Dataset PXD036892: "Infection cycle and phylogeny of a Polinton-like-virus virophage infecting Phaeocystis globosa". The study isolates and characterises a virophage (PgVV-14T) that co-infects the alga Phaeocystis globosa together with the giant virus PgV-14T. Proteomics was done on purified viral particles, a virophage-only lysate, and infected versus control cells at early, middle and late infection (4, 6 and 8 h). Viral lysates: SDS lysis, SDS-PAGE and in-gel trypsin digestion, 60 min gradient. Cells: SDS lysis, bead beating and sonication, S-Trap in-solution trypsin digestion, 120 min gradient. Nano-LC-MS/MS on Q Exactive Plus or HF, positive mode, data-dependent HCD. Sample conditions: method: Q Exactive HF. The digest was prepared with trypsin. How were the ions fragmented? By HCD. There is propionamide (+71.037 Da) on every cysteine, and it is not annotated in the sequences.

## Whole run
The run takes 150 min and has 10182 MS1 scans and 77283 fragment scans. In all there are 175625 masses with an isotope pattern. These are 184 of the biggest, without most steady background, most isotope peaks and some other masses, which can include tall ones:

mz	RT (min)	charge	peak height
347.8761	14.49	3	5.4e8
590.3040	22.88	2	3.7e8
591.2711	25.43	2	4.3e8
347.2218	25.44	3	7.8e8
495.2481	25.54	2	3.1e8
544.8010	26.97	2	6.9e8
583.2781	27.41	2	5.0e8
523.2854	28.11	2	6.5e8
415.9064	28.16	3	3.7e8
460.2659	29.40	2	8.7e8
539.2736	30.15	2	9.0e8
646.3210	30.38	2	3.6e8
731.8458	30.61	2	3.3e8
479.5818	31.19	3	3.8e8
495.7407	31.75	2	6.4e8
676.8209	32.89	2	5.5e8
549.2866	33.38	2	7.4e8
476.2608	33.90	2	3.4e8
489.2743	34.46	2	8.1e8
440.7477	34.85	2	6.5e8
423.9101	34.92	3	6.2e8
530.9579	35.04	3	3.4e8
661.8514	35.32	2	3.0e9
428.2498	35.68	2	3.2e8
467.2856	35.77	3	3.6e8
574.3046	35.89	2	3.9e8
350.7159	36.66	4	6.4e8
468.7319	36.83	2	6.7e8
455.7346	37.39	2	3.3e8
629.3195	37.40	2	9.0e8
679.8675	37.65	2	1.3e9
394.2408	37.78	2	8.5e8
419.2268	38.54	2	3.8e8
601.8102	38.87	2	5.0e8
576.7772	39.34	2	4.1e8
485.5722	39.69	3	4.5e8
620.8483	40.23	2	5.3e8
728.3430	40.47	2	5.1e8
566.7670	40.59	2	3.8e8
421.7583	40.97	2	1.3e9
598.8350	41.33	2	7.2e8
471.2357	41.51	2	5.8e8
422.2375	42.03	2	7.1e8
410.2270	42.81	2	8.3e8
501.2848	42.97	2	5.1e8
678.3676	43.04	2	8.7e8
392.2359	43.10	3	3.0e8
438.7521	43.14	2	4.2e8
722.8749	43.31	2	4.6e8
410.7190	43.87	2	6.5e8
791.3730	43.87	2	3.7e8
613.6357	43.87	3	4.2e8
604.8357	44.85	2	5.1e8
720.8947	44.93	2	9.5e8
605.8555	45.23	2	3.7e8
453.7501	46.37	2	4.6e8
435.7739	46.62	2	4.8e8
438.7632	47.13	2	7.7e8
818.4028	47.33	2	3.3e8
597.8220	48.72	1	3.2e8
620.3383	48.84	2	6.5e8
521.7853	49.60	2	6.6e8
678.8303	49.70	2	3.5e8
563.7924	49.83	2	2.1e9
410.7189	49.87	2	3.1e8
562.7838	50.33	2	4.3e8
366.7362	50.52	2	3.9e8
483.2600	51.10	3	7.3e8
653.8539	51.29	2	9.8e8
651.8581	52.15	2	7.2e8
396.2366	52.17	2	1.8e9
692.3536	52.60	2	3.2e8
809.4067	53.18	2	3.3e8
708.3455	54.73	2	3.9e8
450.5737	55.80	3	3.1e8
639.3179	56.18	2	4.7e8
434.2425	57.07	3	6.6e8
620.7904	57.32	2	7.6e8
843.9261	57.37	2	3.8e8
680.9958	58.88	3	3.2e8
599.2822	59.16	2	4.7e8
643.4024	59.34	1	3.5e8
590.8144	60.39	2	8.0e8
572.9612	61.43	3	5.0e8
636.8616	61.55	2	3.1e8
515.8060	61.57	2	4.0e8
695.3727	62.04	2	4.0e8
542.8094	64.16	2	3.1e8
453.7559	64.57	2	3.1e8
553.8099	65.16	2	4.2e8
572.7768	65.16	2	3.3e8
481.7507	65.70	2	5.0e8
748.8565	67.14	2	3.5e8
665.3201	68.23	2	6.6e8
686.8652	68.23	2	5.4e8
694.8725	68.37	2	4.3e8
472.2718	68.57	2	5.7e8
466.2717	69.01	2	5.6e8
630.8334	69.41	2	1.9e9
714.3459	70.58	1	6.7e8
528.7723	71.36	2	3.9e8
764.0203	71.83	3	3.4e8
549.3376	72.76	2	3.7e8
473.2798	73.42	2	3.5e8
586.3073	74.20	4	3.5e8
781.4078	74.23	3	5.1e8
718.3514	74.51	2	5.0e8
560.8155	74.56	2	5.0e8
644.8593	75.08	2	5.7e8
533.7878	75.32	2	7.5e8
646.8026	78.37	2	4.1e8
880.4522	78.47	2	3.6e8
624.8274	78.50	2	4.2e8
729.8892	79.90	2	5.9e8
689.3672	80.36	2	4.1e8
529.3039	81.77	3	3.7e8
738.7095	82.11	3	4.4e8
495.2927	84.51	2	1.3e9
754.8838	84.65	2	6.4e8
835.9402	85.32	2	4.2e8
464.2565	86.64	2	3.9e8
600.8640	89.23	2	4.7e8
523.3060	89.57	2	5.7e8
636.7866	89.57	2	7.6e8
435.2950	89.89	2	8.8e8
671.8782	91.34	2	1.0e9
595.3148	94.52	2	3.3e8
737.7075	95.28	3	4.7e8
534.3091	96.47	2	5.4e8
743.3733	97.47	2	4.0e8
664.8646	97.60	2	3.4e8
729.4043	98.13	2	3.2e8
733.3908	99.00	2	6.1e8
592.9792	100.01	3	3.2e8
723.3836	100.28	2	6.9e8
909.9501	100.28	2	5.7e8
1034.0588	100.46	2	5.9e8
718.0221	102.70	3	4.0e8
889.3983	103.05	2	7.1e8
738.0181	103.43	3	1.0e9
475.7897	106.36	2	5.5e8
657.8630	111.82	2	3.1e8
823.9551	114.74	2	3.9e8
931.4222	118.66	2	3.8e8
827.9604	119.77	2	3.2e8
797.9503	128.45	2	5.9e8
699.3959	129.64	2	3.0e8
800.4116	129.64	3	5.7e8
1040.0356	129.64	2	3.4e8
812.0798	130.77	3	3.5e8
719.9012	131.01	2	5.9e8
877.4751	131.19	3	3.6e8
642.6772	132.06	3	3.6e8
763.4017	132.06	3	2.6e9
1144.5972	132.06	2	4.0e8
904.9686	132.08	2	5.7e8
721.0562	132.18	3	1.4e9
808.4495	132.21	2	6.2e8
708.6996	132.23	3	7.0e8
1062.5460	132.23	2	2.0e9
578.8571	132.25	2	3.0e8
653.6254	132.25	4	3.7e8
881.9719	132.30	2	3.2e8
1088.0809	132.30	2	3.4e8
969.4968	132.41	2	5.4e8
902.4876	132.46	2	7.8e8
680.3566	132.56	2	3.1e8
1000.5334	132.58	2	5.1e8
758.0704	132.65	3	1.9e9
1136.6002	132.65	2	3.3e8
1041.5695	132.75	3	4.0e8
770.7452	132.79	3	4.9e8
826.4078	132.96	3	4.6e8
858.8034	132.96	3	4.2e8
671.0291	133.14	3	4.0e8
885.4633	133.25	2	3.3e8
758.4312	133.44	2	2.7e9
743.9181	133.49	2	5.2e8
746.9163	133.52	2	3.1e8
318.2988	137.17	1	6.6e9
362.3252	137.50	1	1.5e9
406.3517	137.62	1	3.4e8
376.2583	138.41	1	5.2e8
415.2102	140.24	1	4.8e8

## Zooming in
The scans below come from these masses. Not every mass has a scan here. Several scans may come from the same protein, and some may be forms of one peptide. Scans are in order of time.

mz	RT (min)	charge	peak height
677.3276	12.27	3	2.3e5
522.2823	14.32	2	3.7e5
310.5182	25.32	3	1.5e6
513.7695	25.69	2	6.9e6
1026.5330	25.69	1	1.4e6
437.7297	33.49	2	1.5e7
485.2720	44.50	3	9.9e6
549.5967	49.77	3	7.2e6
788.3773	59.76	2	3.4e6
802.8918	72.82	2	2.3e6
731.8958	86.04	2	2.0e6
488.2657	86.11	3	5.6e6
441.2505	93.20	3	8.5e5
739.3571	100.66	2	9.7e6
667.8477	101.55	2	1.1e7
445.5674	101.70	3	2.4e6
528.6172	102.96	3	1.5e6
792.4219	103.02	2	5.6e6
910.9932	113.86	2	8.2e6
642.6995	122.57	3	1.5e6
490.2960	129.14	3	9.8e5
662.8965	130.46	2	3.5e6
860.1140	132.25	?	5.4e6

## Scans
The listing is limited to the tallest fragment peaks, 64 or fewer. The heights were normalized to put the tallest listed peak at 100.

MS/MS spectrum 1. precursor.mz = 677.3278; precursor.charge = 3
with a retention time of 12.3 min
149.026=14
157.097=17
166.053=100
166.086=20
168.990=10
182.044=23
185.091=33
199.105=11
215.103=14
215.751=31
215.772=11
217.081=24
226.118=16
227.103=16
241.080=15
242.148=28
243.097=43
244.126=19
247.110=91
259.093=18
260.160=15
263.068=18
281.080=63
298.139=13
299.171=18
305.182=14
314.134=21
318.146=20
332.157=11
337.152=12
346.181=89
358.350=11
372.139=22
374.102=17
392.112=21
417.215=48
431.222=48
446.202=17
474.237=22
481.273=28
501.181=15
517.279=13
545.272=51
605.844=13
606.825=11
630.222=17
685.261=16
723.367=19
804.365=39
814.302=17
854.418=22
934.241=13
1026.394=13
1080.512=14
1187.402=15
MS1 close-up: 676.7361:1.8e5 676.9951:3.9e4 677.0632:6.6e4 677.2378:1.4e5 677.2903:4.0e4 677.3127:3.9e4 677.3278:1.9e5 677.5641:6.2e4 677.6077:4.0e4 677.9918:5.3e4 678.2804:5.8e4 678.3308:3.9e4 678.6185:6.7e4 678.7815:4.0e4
Call: no confident match

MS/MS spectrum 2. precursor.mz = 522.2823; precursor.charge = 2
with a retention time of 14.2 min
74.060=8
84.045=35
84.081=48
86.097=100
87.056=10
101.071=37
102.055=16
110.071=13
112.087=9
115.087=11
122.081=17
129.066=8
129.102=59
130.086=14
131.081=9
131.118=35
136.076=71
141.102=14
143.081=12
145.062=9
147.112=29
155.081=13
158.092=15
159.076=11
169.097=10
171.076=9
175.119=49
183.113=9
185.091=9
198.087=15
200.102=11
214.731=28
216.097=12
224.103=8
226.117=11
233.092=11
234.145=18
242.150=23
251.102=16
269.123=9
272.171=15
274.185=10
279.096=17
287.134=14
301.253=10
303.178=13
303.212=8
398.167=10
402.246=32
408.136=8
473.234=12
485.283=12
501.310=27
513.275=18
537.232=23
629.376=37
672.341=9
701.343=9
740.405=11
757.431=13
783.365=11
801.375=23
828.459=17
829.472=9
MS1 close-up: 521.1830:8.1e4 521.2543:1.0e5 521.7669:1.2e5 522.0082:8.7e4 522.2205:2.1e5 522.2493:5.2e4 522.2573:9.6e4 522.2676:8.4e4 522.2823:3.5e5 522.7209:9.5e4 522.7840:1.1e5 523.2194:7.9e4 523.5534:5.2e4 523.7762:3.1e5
Call: QSAQQVQVR
Certainty: very high
Close rivals: none found
From: peptidylprolyl isomerase (PANT1444_LOCUS20519, A0A7S0I4M1, Phaeocystis antarctica)
Peak assignments: 175.119 -> y_1 | 274.185 -> y_2 | 402.246 -> y_3 | 501.310 -> y_4 | 629.376 -> y_5 | 757.431 -> y_6 | 828.459 -> y_7 | 216.097 -> b_2 | 287.134 -> b_3 | 158.092 -> y_1-NH3 | 740.405 -> y_6-NH3 | 198.087 -> b_2-H2O | 269.123 -> b_3-H2O | 398.167 -> b_4-NH3 | 101.071 -> a_1 | 513.275 -> p-H2O^2 | 84.045 -> imm(Q-NH3) | 112.087 -> imm(R-NH3)

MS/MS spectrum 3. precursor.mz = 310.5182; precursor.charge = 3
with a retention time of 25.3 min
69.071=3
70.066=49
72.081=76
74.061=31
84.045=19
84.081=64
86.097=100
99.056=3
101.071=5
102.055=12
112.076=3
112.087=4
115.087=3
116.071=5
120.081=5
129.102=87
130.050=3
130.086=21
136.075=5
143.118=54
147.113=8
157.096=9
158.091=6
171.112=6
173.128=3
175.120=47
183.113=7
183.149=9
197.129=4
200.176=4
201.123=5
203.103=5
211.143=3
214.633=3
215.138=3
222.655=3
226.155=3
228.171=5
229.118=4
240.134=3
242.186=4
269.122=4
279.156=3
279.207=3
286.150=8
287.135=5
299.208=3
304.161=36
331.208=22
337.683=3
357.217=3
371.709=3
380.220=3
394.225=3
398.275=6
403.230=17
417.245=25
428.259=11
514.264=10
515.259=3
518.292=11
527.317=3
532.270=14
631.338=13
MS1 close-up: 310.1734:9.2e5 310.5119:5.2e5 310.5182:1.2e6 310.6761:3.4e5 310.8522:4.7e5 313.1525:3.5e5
Call: GLKVQ[Deamidated]VER
Certainty: very high
Close rivals: none found
From: peptidylprolyl isomerase (PANT1444_LOCUS20519, A0A7S0I4M1, Phaeocystis antarctica)
Peak assignments: 175.120 -> y_1 | 304.161 -> y_2 | 403.230 -> y_3 | 532.270 -> y_4 | 631.338 -> y_5 | 380.220 -> y_6^2 | 171.112 -> b_2 | 299.208 -> b_3 | 398.275 -> b_4 | 527.317 -> b_5 | 158.091 -> y_1-NH3 | 286.150 -> y_2-H2O | 287.135 -> y_2-NH3 | 514.264 -> y_4-H2O | 371.709 -> y_6-NH3^2 | 143.118 -> a_2 | 200.176 -> KV-CO internal | 201.123 -> VQ[Deamidated]-CO internal | 228.171 -> KV internal | 229.118 -> VQ[Deamidated] internal | 242.186 -> LK internal | 72.081 -> imm(V) | 84.045 -> imm(E-H2O) | 84.081 -> imm(K-NH3) | 86.097 -> imm(L/I) | 102.055 -> imm(E) | 112.087 -> imm(R-NH3)

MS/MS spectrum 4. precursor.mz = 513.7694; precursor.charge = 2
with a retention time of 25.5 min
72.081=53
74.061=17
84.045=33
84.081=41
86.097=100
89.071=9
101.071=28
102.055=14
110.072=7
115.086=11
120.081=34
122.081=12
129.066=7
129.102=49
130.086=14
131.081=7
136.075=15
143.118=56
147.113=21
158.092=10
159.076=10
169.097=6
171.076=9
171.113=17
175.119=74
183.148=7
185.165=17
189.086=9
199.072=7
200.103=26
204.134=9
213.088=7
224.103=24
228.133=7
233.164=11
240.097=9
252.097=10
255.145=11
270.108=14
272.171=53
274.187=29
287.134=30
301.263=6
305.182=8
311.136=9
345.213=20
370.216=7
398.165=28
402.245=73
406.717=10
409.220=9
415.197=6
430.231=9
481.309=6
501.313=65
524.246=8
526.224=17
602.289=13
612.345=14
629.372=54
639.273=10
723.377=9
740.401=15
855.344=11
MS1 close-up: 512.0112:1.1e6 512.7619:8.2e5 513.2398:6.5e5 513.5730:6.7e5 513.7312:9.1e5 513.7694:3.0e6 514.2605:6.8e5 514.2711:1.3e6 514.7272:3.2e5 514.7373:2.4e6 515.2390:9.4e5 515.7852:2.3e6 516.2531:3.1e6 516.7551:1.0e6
Relative to scan 2, the neutral mass is about 17.03 Da lighter. Shared peaks include that scan's y_1, y_2, y_3, y_4 and y_5. Shifted by that mass: scan 2's b_2 to 199.072, b_3 to 270.108.
Call: [Gln->pyro-Glu]-QSAQQVQVR
Certainty: very high
Close rivals: none found
From: peptidylprolyl isomerase (PANT1444_LOCUS20519, A0A7S0I4M1, Phaeocystis antarctica)
Peak assignments: 175.119 -> y_1 | 274.187 -> y_2 | 402.245 -> y_3 | 501.313 -> y_4 | 629.372 -> y_5 | 199.072 -> b_2 | 270.108 -> b_3 | 398.165 -> b_4 | 526.224 -> b_5 | 158.092 -> y_1-NH3 | 612.345 -> y_5-NH3 | 740.401 -> y_6-NH3 | 252.097 -> b_3-H2O | 84.045 -> a_1 | 171.076 -> a_2 | 287.134 -> SAQ internal | 72.081 -> imm(V) | 101.071 -> imm(Q)

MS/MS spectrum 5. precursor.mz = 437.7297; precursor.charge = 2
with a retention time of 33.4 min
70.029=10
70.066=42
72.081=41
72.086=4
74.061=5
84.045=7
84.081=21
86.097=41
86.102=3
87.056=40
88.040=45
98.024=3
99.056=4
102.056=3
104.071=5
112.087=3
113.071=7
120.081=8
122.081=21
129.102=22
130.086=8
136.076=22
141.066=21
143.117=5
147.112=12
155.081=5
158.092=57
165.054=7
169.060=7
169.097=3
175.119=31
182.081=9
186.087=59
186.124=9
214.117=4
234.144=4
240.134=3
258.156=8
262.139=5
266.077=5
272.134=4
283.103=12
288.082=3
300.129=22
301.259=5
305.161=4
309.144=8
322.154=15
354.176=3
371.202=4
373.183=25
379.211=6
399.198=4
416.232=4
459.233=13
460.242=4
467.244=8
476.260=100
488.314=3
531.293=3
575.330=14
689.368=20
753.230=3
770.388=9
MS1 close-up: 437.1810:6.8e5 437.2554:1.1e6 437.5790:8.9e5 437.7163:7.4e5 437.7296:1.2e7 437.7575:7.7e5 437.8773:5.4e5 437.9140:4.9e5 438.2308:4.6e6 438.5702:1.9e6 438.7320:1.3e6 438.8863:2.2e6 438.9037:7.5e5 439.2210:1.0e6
Call: NANVPGFR
Certainty: very high
Close rivals: none found
From: peptidylprolyl isomerase (PANT1444_LOCUS20519, A0A7S0I4M1, Phaeocystis antarctica)
Peak assignments: 175.119 -> y_1 | 379.211 -> y_3 | 476.260 -> y_4 | 575.330 -> y_5 | 689.368 -> y_6 | 186.087 -> b_2 | 300.129 -> b_3 | 399.198 -> b_4 | 305.161 -> y_2-NH3 | 459.233 -> y_4-NH3 | 169.060 -> b_2-NH3 | 283.103 -> b_3-NH3 | 87.056 -> a_1 | 158.092 -> a_2 | 272.134 -> a_3 | 371.202 -> a_4 | 155.081 -> PG internal | 186.124 -> NV-CO internal | 214.117 -> NV internal | 70.066 -> imm(P) | 72.081 -> imm(V) | 112.087 -> imm(R-NH3) | 120.081 -> imm(F)

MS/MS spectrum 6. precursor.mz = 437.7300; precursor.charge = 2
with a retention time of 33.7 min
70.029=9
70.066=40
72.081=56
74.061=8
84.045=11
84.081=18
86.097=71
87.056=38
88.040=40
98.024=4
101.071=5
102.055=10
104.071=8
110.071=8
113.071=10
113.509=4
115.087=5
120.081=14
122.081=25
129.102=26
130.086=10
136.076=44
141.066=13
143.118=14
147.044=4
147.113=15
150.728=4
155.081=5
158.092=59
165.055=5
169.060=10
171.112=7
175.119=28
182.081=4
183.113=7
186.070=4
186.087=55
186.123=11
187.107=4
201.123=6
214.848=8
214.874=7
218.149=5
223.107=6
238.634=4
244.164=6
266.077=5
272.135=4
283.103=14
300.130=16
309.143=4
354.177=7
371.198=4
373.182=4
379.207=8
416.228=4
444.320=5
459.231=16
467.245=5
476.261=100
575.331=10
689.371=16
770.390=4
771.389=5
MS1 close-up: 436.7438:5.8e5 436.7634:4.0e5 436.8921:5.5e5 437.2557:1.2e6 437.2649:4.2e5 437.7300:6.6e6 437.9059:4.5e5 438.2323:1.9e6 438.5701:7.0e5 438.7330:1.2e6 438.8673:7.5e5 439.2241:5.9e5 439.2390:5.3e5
Same precursor as scan 5 and at about the same time. Shared peaks include that scan's b_2, b_3, y_1, y_3, y_4, y_5 and y_6.
Call: NANVPGFR
Certainty: high
Close rivals: none found
From: peptidylprolyl isomerase (PANT1444_LOCUS20519, A0A7S0I4M1, Phaeocystis antarctica)
Peak assignments: 175.119 -> y_1 | 379.207 -> y_3 | 476.261 -> y_4 | 238.634 -> y_4^2 | 575.331 -> y_5 | 689.371 -> y_6 | 186.087 -> b_2 | 300.130 -> b_3 | 459.231 -> y_4-NH3 | 169.060 -> b_2-NH3 | 283.103 -> b_3-NH3 | 87.056 -> a_1 | 158.092 -> a_2 | 272.135 -> a_3 | 155.081 -> PG internal | 70.066 -> imm(P) | 72.081 -> imm(V) | 120.081 -> imm(F)

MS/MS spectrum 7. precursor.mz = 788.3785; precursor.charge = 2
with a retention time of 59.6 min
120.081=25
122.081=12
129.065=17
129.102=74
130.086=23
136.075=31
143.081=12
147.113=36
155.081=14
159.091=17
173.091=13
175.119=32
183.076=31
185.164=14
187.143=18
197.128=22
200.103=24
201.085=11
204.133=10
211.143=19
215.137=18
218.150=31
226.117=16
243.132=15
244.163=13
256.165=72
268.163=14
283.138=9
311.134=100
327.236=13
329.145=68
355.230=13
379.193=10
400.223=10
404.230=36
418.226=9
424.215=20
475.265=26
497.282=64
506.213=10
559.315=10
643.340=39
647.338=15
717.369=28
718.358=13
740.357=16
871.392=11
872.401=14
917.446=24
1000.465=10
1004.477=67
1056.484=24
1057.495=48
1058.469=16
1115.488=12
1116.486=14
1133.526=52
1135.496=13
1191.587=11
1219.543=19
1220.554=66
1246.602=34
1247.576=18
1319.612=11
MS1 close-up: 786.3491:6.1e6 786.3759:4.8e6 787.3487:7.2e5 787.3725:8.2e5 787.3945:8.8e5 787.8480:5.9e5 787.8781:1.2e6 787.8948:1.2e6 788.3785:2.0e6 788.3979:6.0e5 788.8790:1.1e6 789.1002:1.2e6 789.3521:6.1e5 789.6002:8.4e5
Call: EAQLESEANQAWAK isolated at M+1
Certainty: very high
Close rivals: none found
From: Carboxypeptidase M32 (PANT1444_LOCUS1018, A0A7S0DX94, Phaeocystis antarctica)
Peak assignments: 147.113 -> y_1 | 218.150 -> y_2 | 404.230 -> y_3 | 475.265 -> y_4 | 717.369 -> y_6 | 917.446 -> y_8 | 1004.477 -> y_9 | 1133.526 -> y_10 | 1246.602 -> y_11 | 201.085 -> b_2 | 329.145 -> b_3 | 129.102 -> y_1-H2O | 130.086 -> y_1-NH3 | 1116.486 -> y_10-NH3 | 183.076 -> b_2-H2O | 311.134 -> b_3-H2O | 424.215 -> b_4-H2O | 173.091 -> a_2 | 159.091 -> imm(W)

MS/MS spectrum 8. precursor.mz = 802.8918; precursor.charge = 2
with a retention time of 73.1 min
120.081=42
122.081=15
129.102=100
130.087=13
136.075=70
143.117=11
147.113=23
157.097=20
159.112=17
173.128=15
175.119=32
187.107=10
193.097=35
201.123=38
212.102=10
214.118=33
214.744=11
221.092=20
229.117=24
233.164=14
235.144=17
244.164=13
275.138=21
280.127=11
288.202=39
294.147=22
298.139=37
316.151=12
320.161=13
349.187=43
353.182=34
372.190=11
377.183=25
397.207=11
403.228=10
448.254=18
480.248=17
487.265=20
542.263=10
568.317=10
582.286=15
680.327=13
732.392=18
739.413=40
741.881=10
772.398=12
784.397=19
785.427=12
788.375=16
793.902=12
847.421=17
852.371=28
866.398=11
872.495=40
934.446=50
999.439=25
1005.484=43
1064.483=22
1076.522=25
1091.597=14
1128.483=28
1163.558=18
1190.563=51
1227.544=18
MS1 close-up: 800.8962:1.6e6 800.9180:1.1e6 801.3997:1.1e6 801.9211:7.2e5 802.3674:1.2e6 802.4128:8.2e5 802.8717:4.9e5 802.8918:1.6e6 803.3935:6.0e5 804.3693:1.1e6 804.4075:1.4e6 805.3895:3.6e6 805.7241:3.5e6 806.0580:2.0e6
Call: EVSVNAASDTVEDLR
Certainty: very high
Close rivals: none found
From: phosphoribosylglycinamide formyltransferase 1 (PANT1444_LOCUS18246, A0A7S0HYW0, Phaeocystis antarctica)
Peak assignments: 175.119 -> y_1 | 288.202 -> y_2 | 403.228 -> y_3 | 732.392 -> y_6 | 847.421 -> y_7 | 934.446 -> y_8 | 1005.484 -> y_9 | 1076.522 -> y_10 | 1190.563 -> y_11 | 229.117 -> b_2 | 316.151 -> b_3 | 680.327 -> y_13-NH3^2 | 298.139 -> b_3-H2O | 397.207 -> b_4-H2O | 582.286 -> b_6-H2O | 201.123 -> a_2 | 372.190 -> SVNA internal
Likely interfering peptide: GVGYVEFGDAESVM[Oxidation]K (2+), giving 147.113 -> y_1 | 157.097 -> b_2 | 214.118 -> b_3 | 294.147 -> y_2 | 377.183 -> b_4 | 480.248 -> y_4 | 852.371 -> y_8 | 999.439 -> y_9 | 1128.483 -> y_10

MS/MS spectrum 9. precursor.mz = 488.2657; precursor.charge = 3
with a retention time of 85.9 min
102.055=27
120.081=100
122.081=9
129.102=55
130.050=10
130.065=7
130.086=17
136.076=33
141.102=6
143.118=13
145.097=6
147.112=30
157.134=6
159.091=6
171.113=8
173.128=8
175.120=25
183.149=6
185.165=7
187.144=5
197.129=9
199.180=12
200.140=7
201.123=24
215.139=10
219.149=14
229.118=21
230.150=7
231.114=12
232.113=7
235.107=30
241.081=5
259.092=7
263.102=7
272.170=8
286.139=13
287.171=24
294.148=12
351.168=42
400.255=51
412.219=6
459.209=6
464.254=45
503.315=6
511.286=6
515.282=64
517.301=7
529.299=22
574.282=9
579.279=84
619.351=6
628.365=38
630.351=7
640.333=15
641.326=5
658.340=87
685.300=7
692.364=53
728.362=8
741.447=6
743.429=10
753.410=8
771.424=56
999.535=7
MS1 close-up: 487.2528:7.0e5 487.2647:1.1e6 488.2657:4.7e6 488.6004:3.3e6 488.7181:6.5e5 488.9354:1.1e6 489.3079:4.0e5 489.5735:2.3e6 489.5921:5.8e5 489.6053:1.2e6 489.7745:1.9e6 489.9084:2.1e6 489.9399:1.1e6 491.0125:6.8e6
Call: KATVEEIIDLGM[Oxidation]K
Certainty: very high
Close rivals: none found
From: peptidylprolyl isomerase (PANT1444_LOCUS20519, A0A7S0I4M1, Phaeocystis antarctica)
Peak assignments: 147.112 -> y_1 | 294.148 -> y_2 | 351.168 -> y_3 | 464.254 -> y_4 | 579.279 -> y_5 | 692.364 -> y_6 | 200.140 -> b_2 | 400.255 -> b_4 | 529.299 -> b_5 | 658.340 -> b_6 | 771.424 -> b_7 | 999.535 -> b_9 | 129.102 -> y_1-H2O | 130.086 -> y_1-NH3 | 230.150 -> y_2-CH4SO | 287.171 -> y_3-CH4SO | 515.282 -> y_5-CH4SO | 628.365 -> y_6-CH4SO | 741.447 -> y_7-CH4SO | 511.286 -> b_5-H2O | 640.333 -> b_6-H2O | 753.410 -> b_7-H2O | 743.429 -> a_7 | 143.118 -> LG-CO internal | 171.113 -> LG internal | 173.128 -> TV-CO internal | 201.123 -> TV internal | 229.118 -> VE internal | 241.081 -> EE-H2O internal | 259.092 -> EE internal | 286.139 -> DLG internal | 459.209 -> TVEE internal | 102.055 -> imm(E)

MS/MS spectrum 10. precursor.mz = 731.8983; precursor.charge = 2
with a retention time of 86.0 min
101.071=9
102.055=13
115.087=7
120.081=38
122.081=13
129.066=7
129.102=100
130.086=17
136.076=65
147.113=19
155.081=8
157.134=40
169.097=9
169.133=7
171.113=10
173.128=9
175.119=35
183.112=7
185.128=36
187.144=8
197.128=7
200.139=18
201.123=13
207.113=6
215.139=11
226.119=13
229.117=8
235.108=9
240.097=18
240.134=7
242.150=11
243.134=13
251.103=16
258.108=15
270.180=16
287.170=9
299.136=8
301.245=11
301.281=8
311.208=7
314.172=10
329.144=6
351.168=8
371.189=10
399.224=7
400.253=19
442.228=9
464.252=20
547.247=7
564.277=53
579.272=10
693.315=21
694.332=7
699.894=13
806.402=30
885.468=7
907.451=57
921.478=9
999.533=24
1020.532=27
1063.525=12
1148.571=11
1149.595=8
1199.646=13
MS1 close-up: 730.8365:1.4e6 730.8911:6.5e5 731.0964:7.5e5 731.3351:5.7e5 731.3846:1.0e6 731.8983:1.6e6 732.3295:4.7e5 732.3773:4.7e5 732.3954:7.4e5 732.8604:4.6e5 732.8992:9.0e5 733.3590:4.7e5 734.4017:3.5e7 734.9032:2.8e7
The same neutral mass as scan 9, at another charge and at about the same time. Shared peaks include scan 9's b_2, b_4, b_9, y_1, y_3, y_4 and y_5.
Call: KATVEEIIDLGM[Oxidation]K
Certainty: high
Close rivals: none found
From: peptidylprolyl isomerase (PANT1444_LOCUS20519, A0A7S0I4M1, Phaeocystis antarctica)
Peak assignments: 147.113 -> y_1 | 351.168 -> y_3 | 464.252 -> y_4 | 579.272 -> y_5 | 1063.525 -> y_9 | 200.139 -> b_2 | 400.253 -> b_4 | 999.533 -> b_9 | 129.102 -> y_1-H2O | 130.086 -> y_1-NH3 | 287.170 -> y_3-CH4SO | 1199.646 -> y_11-CH4SO | 183.112 -> b_2-NH3 | 699.894 -> p-CH4SO^2 | 102.055 -> imm(E)

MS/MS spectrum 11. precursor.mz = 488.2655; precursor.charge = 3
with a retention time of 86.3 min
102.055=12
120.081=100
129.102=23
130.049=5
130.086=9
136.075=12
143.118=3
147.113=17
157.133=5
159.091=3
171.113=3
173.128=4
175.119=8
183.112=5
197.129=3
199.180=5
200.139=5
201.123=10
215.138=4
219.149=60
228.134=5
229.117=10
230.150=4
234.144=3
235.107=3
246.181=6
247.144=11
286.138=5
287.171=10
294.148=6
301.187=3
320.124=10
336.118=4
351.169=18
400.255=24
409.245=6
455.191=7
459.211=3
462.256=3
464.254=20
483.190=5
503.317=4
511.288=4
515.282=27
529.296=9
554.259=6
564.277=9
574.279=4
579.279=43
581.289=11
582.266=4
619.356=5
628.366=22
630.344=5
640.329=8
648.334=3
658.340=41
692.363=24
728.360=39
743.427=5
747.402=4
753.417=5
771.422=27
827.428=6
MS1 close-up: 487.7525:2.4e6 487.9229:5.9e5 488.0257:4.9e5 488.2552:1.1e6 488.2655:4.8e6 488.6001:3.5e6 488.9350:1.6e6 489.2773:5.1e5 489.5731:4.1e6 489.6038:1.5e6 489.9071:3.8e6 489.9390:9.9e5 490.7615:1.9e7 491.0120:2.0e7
The same precursor as scan 9 and at about the same time. Shared peaks include that scan's b_6, b_7, y_1, y_2, y_3, y_4, y_5 and y_6.
Call: KATVEEIIDLGM[Oxidation]K
Certainty: very high
Close rivals: none found
From: peptidylprolyl isomerase (PANT1444_LOCUS20519, A0A7S0I4M1, Phaeocystis antarctica)
Peak assignments: 147.113 -> y_1 | 294.148 -> y_2 | 351.169 -> y_3 | 464.254 -> y_4 | 579.279 -> y_5 | 692.363 -> y_6 | 200.139 -> b_2 | 301.187 -> b_3 | 400.255 -> b_4 | 529.296 -> b_5 | 658.340 -> b_6 | 771.422 -> b_7 | 129.102 -> y_1-H2O | 130.086 -> y_1-NH3 | 230.150 -> y_2-CH4SO | 287.171 -> y_3-CH4SO | 515.282 -> y_5-CH4SO | 628.366 -> y_6-CH4SO | 183.112 -> b_2-NH3 | 511.288 -> b_5-H2O | 640.329 -> b_6-H2O | 753.417 -> b_7-H2O | 630.344 -> a_6 | 743.427 -> a_7 | 286.138 -> DLG internal | 459.211 -> TVEE internal | 102.055 -> imm(E)
Likely interfering peptide: FVFGDYVK (2+), giving 246.181 -> y_2 | 247.144 -> b_2 | 409.245 -> y_3 | 581.289 -> y_5 | 728.360 -> y_6 | 827.428 -> y_7

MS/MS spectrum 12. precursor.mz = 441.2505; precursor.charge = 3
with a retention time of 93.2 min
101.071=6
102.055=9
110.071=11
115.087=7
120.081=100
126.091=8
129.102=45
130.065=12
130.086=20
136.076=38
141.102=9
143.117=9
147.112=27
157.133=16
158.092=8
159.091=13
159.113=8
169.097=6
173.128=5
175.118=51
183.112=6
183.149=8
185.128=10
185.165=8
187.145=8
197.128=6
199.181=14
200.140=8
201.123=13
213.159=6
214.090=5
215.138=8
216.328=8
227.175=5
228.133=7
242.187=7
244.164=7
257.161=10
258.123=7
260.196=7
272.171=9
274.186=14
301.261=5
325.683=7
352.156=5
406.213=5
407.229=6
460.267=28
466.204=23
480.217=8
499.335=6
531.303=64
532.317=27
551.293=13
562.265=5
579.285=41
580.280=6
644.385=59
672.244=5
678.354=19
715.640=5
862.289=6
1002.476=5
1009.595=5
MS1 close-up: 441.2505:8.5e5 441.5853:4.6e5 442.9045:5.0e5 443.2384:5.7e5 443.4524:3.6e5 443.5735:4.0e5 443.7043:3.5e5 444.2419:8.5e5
Call: VDHNLVLAWVR
Certainty: very high
Close rivals: none found
From: AMP-dependent synthetase/ligase domain-containing protein (PANT1444_LOCUS17847, A0A7S0HXK9, Phaeocystis antarctica)
Peak assignments: 175.118 -> y_1 | 274.186 -> y_2 | 460.267 -> y_3 | 531.303 -> y_4 | 644.385 -> y_5 | 352.156 -> b_3 | 466.204 -> b_4 | 579.285 -> b_5 | 678.354 -> b_6 | 158.092 -> y_1-NH3 | 257.161 -> y_2-NH3 | 562.265 -> b_5-NH3 | 551.293 -> a_5 | 480.217 -> DHNL internal | 110.071 -> imm(H) | 159.091 -> imm(W)

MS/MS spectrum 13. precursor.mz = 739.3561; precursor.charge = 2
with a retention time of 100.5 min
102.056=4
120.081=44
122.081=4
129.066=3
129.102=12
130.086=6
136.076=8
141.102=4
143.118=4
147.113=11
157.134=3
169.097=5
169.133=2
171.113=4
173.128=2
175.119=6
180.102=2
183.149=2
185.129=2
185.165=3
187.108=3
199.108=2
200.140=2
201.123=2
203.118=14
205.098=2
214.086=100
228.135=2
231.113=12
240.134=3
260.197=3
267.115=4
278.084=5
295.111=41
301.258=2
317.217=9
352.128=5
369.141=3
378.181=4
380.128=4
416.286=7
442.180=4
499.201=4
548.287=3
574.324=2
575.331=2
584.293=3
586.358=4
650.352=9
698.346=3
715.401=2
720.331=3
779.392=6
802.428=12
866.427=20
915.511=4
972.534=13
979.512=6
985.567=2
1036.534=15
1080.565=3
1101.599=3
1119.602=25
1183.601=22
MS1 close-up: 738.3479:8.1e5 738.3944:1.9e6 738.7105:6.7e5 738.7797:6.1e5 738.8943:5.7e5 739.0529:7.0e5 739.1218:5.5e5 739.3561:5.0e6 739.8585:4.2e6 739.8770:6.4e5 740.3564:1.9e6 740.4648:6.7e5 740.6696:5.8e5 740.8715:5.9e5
Call: FM[Oxidation]FGLSESM[Oxidation]VGIK
Certainty: very high
Close rivals: none found
From: peptidylprolyl isomerase (PANT1444_LOCUS20519, A0A7S0I4M1, Phaeocystis antarctica)
Peak assignments: 147.113 -> y_1 | 260.197 -> y_2 | 317.217 -> y_3 | 416.286 -> y_4 | 650.352 -> y_6 | 779.392 -> y_7 | 866.427 -> y_8 | 979.512 -> y_9 | 1036.534 -> y_10 | 1183.601 -> y_11 | 295.111 -> b_2 | 442.180 -> b_3 | 499.201 -> b_4 | 129.102 -> y_1-H2O | 130.086 -> y_1-NH3 | 586.358 -> y_6-CH4SO | 715.401 -> y_7-CH4SO | 802.428 -> y_8-CH4SO | 915.511 -> y_9-CH4SO | 972.534 -> y_10-CH4SO | 1119.602 -> y_11-CH4SO | 231.113 -> b_2-CH4SO | 378.181 -> b_3-CH4SO | 548.287 -> b_5-CH4SO | 267.115 -> a_2 | 102.056 -> imm(E) | 120.081 -> imm(F)

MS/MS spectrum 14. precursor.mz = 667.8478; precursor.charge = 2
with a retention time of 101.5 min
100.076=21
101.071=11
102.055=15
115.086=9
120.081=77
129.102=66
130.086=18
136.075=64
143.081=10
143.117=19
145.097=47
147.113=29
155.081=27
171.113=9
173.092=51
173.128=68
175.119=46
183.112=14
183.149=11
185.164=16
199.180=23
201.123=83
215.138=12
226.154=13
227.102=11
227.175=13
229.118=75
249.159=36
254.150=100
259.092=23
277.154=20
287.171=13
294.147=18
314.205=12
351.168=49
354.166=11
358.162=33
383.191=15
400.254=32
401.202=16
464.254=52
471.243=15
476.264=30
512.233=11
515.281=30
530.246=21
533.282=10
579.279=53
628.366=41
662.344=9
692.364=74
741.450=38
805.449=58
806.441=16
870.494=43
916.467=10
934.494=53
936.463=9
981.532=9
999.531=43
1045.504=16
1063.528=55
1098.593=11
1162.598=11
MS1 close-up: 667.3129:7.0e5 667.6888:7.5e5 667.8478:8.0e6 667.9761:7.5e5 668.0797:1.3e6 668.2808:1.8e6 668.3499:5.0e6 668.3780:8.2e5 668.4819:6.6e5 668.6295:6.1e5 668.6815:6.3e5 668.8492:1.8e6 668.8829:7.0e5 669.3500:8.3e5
Against scan 11, the neutral mass is about 128.09 Da lighter. Recurring here: that scan's y_1, y_2, y_3, y_4, y_5 and y_6. Moved by the same mass: scan 11's b_3 to 173.092 (b_2 here), b_5 to 401.202 (b_4 here), b_6 to 530.246 (b_5 here).
Call: ATVEEIIDLGM[Oxidation]K
Certainty: very high
Close rivals: none found
From: peptidylprolyl isomerase (PANT1444_LOCUS20519, A0A7S0I4M1, Phaeocystis antarctica)
Peak assignments: 147.113 -> y_1 | 294.147 -> y_2 | 351.168 -> y_3 | 464.254 -> y_4 | 579.279 -> y_5 | 692.364 -> y_6 | 805.449 -> y_7 | 934.494 -> y_8 | 1063.528 -> y_9 | 1162.598 -> y_10 | 173.092 -> b_2 | 401.202 -> b_4 | 530.246 -> b_5 | 129.102 -> y_1-H2O | 130.086 -> y_1-NH3 | 287.171 -> y_3-CH4SO | 400.254 -> y_4-CH4SO | 515.281 -> y_5-CH4SO | 628.366 -> y_6-CH4SO | 741.450 -> y_7-CH4SO | 870.494 -> y_8-CH4SO | 999.531 -> y_9-CH4SO | 155.081 -> b_2-H2O | 254.150 -> b_3-H2O | 383.191 -> b_4-H2O | 512.233 -> b_5-H2O | 145.097 -> a_2 | 143.117 -> LG-CO internal | 171.113 -> LG internal | 173.128 -> TV-CO internal | 183.112 -> TV-H2O internal | 199.180 -> II-CO internal | 201.123 -> TV internal | 227.175 -> II internal | 229.118 -> VE internal | 259.092 -> EE internal | 358.162 -> VEE internal | 471.243 -> VEEI internal | 102.055 -> imm(E)

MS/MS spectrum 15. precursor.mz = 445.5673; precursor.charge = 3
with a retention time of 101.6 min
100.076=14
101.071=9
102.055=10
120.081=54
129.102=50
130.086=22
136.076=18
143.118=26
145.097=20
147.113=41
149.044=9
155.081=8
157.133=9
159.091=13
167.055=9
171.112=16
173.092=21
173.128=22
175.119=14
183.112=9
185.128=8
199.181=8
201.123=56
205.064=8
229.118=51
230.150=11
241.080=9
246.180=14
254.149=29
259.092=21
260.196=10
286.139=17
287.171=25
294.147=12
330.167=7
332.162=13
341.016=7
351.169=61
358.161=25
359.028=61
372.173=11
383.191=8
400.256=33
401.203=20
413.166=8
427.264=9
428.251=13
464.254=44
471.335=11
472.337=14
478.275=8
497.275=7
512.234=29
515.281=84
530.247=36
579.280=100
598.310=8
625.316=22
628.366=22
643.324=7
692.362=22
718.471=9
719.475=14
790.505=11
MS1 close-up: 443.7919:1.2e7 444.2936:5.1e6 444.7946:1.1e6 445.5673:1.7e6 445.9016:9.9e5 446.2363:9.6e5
The same neutral mass as scan 14, in a different charge state and at about the same time. Shared peaks include scan 14's b_4, b_5, y_1, y_2, y_3, y_4, y_5 and y_6.
Call: ATVEEIIDLGM[Oxidation]K
Certainty: very high
Close rivals: none found
From: peptidylprolyl isomerase (PANT1444_LOCUS20519, A0A7S0I4M1, Phaeocystis antarctica)
Peak assignments: 147.113 -> y_1 | 294.147 -> y_2 | 351.169 -> y_3 | 464.254 -> y_4 | 579.280 -> y_5 | 692.362 -> y_6 | 173.092 -> b_2 | 401.203 -> b_4 | 530.247 -> b_5 | 643.324 -> b_6 | 129.102 -> y_1-H2O | 130.086 -> y_1-NH3 | 230.150 -> y_2-CH4SO | 287.171 -> y_3-CH4SO | 400.256 -> y_4-CH4SO | 515.281 -> y_5-CH4SO | 628.366 -> y_6-CH4SO | 155.081 -> b_2-H2O | 254.149 -> b_3-H2O | 383.191 -> b_4-H2O | 512.234 -> b_5-H2O | 625.316 -> b_6-H2O | 145.097 -> a_2 | 286.139 -> DLG internal | 330.167 -> TVE internal | 358.161 -> VEE internal | 372.173 -> EEI internal | 102.055 -> imm(E)

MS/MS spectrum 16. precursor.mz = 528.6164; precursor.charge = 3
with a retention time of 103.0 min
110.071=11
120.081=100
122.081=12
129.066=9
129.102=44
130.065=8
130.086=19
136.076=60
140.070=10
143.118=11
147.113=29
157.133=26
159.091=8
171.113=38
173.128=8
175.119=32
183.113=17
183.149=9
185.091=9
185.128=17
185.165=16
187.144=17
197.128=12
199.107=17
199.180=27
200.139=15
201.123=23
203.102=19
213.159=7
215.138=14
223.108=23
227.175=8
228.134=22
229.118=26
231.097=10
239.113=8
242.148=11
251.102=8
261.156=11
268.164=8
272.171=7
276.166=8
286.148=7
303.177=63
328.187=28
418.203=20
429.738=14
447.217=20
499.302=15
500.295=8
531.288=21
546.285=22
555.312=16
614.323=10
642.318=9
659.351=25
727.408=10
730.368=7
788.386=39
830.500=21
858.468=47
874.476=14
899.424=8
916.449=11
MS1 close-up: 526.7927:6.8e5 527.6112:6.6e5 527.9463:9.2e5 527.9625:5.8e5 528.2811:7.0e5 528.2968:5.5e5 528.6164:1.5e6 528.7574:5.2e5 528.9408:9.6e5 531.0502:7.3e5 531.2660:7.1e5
Call: LDVINLQEQLDQR
Certainty: very high
Close rivals: none found
From: Uncharacterized protein (PANT1444_LOCUS21698, A0A7S0I638, Phaeocystis antarctica)
Peak assignments: 175.119 -> y_1 | 303.177 -> y_2 | 418.203 -> y_3 | 531.288 -> y_4 | 659.351 -> y_5 | 788.386 -> y_6 | 916.449 -> y_7 | 229.118 -> b_2 | 328.187 -> b_3 | 555.312 -> b_5 | 286.148 -> y_2-NH3 | 642.318 -> y_5-NH3 | 899.424 -> y_7-NH3 | 201.123 -> a_2

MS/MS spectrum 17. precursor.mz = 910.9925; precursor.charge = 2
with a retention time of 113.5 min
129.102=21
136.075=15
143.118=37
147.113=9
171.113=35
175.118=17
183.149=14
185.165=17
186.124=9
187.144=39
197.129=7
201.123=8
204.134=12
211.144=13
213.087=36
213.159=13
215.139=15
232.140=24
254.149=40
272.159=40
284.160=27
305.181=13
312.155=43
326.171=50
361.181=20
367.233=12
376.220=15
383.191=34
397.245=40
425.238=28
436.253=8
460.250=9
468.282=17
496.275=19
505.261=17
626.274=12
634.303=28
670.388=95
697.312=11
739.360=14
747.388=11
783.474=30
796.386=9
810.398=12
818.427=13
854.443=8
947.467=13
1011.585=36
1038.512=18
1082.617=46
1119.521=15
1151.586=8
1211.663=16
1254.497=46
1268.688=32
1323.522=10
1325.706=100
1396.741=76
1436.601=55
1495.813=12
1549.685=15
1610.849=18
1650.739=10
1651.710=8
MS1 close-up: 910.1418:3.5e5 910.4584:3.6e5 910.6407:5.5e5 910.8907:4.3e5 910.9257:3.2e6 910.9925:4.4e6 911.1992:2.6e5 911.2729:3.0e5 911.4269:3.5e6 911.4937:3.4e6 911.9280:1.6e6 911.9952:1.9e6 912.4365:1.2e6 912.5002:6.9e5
Call: none found

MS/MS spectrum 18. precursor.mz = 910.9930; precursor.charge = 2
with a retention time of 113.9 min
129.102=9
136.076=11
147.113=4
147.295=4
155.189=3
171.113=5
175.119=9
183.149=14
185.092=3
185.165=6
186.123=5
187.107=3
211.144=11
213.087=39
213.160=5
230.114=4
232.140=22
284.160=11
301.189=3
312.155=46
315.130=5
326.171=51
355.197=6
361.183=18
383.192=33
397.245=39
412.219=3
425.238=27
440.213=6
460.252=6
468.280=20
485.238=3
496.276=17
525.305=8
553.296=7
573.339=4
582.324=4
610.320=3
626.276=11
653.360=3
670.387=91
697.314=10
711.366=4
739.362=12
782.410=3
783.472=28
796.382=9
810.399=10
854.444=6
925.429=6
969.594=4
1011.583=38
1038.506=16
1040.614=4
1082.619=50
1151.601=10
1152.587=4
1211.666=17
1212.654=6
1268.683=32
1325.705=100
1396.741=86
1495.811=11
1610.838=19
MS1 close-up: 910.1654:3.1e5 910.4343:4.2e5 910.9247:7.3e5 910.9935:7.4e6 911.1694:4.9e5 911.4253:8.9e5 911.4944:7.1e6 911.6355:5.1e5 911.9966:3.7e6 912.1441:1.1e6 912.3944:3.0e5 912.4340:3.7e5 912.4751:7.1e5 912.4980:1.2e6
Call: not identified

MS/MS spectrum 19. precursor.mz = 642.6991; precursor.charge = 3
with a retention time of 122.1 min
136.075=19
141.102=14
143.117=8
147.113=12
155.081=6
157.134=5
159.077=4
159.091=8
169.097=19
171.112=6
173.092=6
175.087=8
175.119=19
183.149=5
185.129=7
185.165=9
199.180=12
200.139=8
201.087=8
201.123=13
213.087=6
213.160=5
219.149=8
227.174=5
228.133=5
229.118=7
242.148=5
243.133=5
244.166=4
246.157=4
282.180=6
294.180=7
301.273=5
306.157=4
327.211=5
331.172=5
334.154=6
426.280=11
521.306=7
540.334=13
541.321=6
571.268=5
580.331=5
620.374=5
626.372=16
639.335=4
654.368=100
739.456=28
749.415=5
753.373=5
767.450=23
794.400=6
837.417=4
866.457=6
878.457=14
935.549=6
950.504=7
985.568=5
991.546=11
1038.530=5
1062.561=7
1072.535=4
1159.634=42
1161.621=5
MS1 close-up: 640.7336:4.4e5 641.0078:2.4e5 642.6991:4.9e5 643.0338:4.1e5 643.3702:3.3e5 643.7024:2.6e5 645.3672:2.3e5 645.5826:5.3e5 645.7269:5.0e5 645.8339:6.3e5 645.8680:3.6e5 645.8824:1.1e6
Call: none found

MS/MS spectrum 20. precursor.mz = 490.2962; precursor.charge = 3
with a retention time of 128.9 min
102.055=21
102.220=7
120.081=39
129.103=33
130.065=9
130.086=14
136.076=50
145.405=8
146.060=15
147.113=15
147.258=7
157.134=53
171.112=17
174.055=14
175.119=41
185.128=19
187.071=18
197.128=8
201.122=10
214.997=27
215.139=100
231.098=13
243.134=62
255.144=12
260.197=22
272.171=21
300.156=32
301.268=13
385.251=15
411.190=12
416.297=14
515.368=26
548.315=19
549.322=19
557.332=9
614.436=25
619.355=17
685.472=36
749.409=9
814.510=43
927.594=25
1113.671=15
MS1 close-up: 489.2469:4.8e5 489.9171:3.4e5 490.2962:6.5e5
Call: IELGEIEAVVLKR
Certainty: very high
Close rivals: none found
From: AMP-dependent synthetase/ligase domain-containing protein (PANT1444_LOCUS17847, A0A7S0HXK9, Phaeocystis antarctica)
Peak assignments: 175.119 -> y_1 | 416.297 -> y_3 | 515.368 -> y_4 | 614.436 -> y_5 | 685.472 -> y_6 | 814.510 -> y_7 | 927.594 -> y_8 | 1113.671 -> y_10 | 557.332 -> y_10^2 | 243.134 -> b_2 | 215.139 -> a_2 | 171.112 -> LG internal | 187.071 -> GE internal | 300.156 -> ELG internal | 102.055 -> imm(E)

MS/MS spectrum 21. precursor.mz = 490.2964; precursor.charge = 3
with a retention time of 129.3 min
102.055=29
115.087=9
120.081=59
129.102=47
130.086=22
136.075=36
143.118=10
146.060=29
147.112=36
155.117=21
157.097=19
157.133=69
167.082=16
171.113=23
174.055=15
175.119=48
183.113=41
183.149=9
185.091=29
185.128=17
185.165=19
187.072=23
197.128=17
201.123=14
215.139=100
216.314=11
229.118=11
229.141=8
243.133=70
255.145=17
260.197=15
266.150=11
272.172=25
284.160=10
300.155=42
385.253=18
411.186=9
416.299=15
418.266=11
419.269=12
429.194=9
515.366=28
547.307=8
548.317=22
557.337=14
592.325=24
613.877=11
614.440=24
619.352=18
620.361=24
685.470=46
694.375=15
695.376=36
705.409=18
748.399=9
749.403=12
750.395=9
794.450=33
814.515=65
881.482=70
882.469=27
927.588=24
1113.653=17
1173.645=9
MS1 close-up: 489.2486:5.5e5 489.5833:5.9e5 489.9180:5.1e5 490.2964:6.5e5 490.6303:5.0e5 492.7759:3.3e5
Same precursor as scan 20 and at about the same time. Shared peaks include scan 20's y_3, y_4, y_5, y_6, y_7, y_8, y_10 and y_10^2.
Call: IELGEIEAVVLKR
Certainty: very high
Close rivals: none found
From: AMP-dependent synthetase/ligase domain-containing protein (PANT1444_LOCUS17847, A0A7S0HXK9, Phaeocystis antarctica)
Peak assignments: 175.119 -> y_1 | 416.299 -> y_3 | 515.366 -> y_4 | 614.440 -> y_5 | 685.470 -> y_6 | 814.515 -> y_7 | 927.588 -> y_8 | 1113.653 -> y_10 | 557.337 -> y_10^2 | 613.877 -> y_11^2 | 243.133 -> b_2 | 215.139 -> a_2 | 300.155 -> ELG internal | 429.194 -> ELGE internal | 102.055 -> imm(E)

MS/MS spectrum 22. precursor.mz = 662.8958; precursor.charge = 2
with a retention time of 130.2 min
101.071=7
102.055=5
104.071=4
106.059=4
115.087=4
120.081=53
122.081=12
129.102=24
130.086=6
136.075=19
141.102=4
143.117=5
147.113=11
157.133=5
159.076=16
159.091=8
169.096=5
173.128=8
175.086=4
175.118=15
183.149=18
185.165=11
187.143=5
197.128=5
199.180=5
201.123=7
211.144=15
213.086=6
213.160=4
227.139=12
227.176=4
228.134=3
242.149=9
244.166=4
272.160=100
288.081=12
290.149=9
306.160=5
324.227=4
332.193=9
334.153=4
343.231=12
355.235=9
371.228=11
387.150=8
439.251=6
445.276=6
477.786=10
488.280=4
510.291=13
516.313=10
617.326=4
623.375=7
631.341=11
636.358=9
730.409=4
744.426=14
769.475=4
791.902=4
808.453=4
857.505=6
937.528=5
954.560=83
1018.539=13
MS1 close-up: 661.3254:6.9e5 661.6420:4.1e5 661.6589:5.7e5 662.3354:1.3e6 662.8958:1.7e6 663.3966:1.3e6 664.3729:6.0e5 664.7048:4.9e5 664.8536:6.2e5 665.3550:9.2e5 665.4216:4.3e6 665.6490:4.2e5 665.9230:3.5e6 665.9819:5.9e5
Call: TGLVPLLDAINAK
Certainty: very high
Close rivals: none found
From: Carboxypeptidase M32 (PANT1444_LOCUS1018, A0A7S0DX94, Phaeocystis antarctica)
Peak assignments: 147.113 -> y_1 | 332.193 -> y_3 | 445.276 -> y_4 | 516.313 -> y_5 | 631.341 -> y_6 | 744.426 -> y_7 | 857.505 -> y_8 | 954.560 -> y_9 | 477.786 -> y_9^2 | 159.076 -> b_2 | 272.160 -> b_3 | 371.228 -> b_4 | 129.102 -> y_1-H2O | 130.086 -> y_1-NH3 | 201.123 -> y_2-NH3 | 937.528 -> y_9-NH3 | 244.166 -> a_3 | 343.231 -> a_4 | 183.149 -> PL-CO internal | 185.165 -> LV-CO internal | 197.128 -> VP internal | 199.180 -> LL-CO internal | 211.144 -> PL internal | 213.160 -> LV internal | 227.176 -> LL internal | 228.134 -> IN internal | 324.227 -> PLL internal | 439.251 -> PLLD internal | 510.291 -> PLLDA internal | 623.375 -> PLLDAI internal

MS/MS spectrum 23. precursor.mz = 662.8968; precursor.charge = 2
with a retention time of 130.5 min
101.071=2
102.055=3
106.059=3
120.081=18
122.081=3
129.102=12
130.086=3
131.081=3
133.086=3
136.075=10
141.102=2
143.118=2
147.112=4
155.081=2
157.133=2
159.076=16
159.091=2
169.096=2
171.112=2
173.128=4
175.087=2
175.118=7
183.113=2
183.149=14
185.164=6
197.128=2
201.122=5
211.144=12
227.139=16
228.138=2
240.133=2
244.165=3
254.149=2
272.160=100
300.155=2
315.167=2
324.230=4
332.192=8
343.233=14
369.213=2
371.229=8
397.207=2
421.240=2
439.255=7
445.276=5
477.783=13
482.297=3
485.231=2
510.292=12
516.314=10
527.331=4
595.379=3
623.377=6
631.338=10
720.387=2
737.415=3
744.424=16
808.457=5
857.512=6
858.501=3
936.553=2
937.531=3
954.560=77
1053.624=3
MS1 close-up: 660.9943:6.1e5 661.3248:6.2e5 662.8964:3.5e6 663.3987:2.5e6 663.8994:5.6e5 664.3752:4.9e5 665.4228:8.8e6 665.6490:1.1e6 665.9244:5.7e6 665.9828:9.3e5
The same precursor as scan 22 and at about the same time. Shared peaks include that scan's y_3, y_4, y_5, y_6, y_7, y_8, y_9 and y_9^2.
Call: TGLVPLLDAINAK
Certainty: very high
Close rivals: none found
From: Carboxypeptidase M32 (PANT1444_LOCUS1018, A0A7S0DX94, Phaeocystis antarctica)
Peak assignments: 147.112 -> y_1 | 332.192 -> y_3 | 445.276 -> y_4 | 516.314 -> y_5 | 631.338 -> y_6 | 744.424 -> y_7 | 857.512 -> y_8 | 954.560 -> y_9 | 477.783 -> y_9^2 | 1053.624 -> y_10 | 159.076 -> b_2 | 272.160 -> b_3 | 371.229 -> b_4 | 129.102 -> y_1-H2O | 130.086 -> y_1-NH3 | 201.122 -> y_2-NH3 | 315.167 -> y_3-NH3 | 936.553 -> y_9-H2O | 937.531 -> y_9-NH3 | 254.149 -> b_3-H2O | 131.081 -> a_2 | 244.165 -> a_3 | 343.233 -> a_4 | 143.118 -> GL-CO internal | 171.112 -> GL internal | 183.149 -> PL-CO internal | 197.128 -> VP internal | 211.144 -> PL internal | 300.155 -> LDA internal | 324.230 -> PLL internal | 439.255 -> PLLD internal | 510.292 -> PLLDA internal | 623.377 -> PLLDAI internal

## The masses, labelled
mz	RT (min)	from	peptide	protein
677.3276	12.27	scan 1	unknown	-
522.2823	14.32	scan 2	QSAQQVQVR	peptidylprolyl isomerase (A0A7S0I4M1)
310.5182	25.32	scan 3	GLKVQ[Deamidated]VER	peptidylprolyl isomerase (A0A7S0I4M1)
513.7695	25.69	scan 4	[Gln->pyro-Glu]-QSAQQVQVR	peptidylprolyl isomerase (A0A7S0I4M1)
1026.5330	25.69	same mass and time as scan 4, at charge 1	[Gln->pyro-Glu]-QSAQQVQVR	peptidylprolyl isomerase (A0A7S0I4M1)
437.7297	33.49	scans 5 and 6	NANVPGFR	peptidylprolyl isomerase (A0A7S0I4M1)
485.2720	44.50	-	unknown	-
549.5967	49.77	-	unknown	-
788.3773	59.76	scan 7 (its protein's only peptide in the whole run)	EAQLESEANQAWAK isolated at M+1	Carboxypeptidase M32 (A0A7S0DX94) (rests on one peptide)
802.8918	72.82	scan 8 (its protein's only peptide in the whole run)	EVSVNAASDTVEDLR	phosphoribosylglycinamide formyltransferase 1 (A0A7S0HYW0) (rests on one peptide)
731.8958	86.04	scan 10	KATVEEIIDLGM[Oxidation]K	peptidylprolyl isomerase (A0A7S0I4M1)
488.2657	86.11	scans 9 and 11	KATVEEIIDLGM[Oxidation]K	peptidylprolyl isomerase (A0A7S0I4M1)
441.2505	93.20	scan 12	VDHNLVLAWVR	AMP-dependent synthetase/ligase domain-containing protein (A0A7S0HXK9)
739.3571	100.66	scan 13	FM[Oxidation]FGLSESM[Oxidation]VGIK	peptidylprolyl isomerase (A0A7S0I4M1)
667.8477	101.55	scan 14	ATVEEIIDLGM[Oxidation]K	peptidylprolyl isomerase (A0A7S0I4M1)
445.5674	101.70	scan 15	ATVEEIIDLGM[Oxidation]K	peptidylprolyl isomerase (A0A7S0I4M1)
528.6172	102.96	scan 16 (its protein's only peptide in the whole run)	LDVINLQEQLDQR	Uncharacterized protein (A0A7S0I638) (rests on one peptide)
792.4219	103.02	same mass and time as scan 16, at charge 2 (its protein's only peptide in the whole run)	LDVINLQEQLDQR	Uncharacterized protein (A0A7S0I638) (rests on one peptide)
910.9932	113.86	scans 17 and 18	unknown	-
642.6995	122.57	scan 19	unknown	-
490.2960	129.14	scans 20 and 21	IELGEIEAVVLKR	AMP-dependent synthetase/ligase domain-containing protein (A0A7S0HXK9)
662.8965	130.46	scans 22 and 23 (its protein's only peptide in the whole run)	TGLVPLLDAINAK	Carboxypeptidase M32 (A0A7S0DX94) (rests on one peptide)
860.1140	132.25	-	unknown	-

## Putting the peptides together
- Scans 2, 3, 4, 5, 6, 9, 10, 11, 13, 14 and 15: 6 peptides of peptidylprolyl isomerase (PANT1444_LOCUS20519, A0A7S0I4M1, Phaeocystis antarctica). These scans cover residues 85-92, 112-133, 178-185 and 259-271 of its 547 residues.
- Scans 7, 22 and 23: 2 peptides of Carboxypeptidase M32 (PANT1444_LOCUS1018, A0A7S0DX94, Phaeocystis antarctica). These scans cover residues 145-158 and 220-232 of its 552 residues.
- Scans 12, 20 and 21: 2 peptides of AMP-dependent synthetase/ligase domain-containing protein (PANT1444_LOCUS17847, A0A7S0HXK9, Phaeocystis antarctica). These scans cover residues 267-279 and 344-354 of its 710 residues.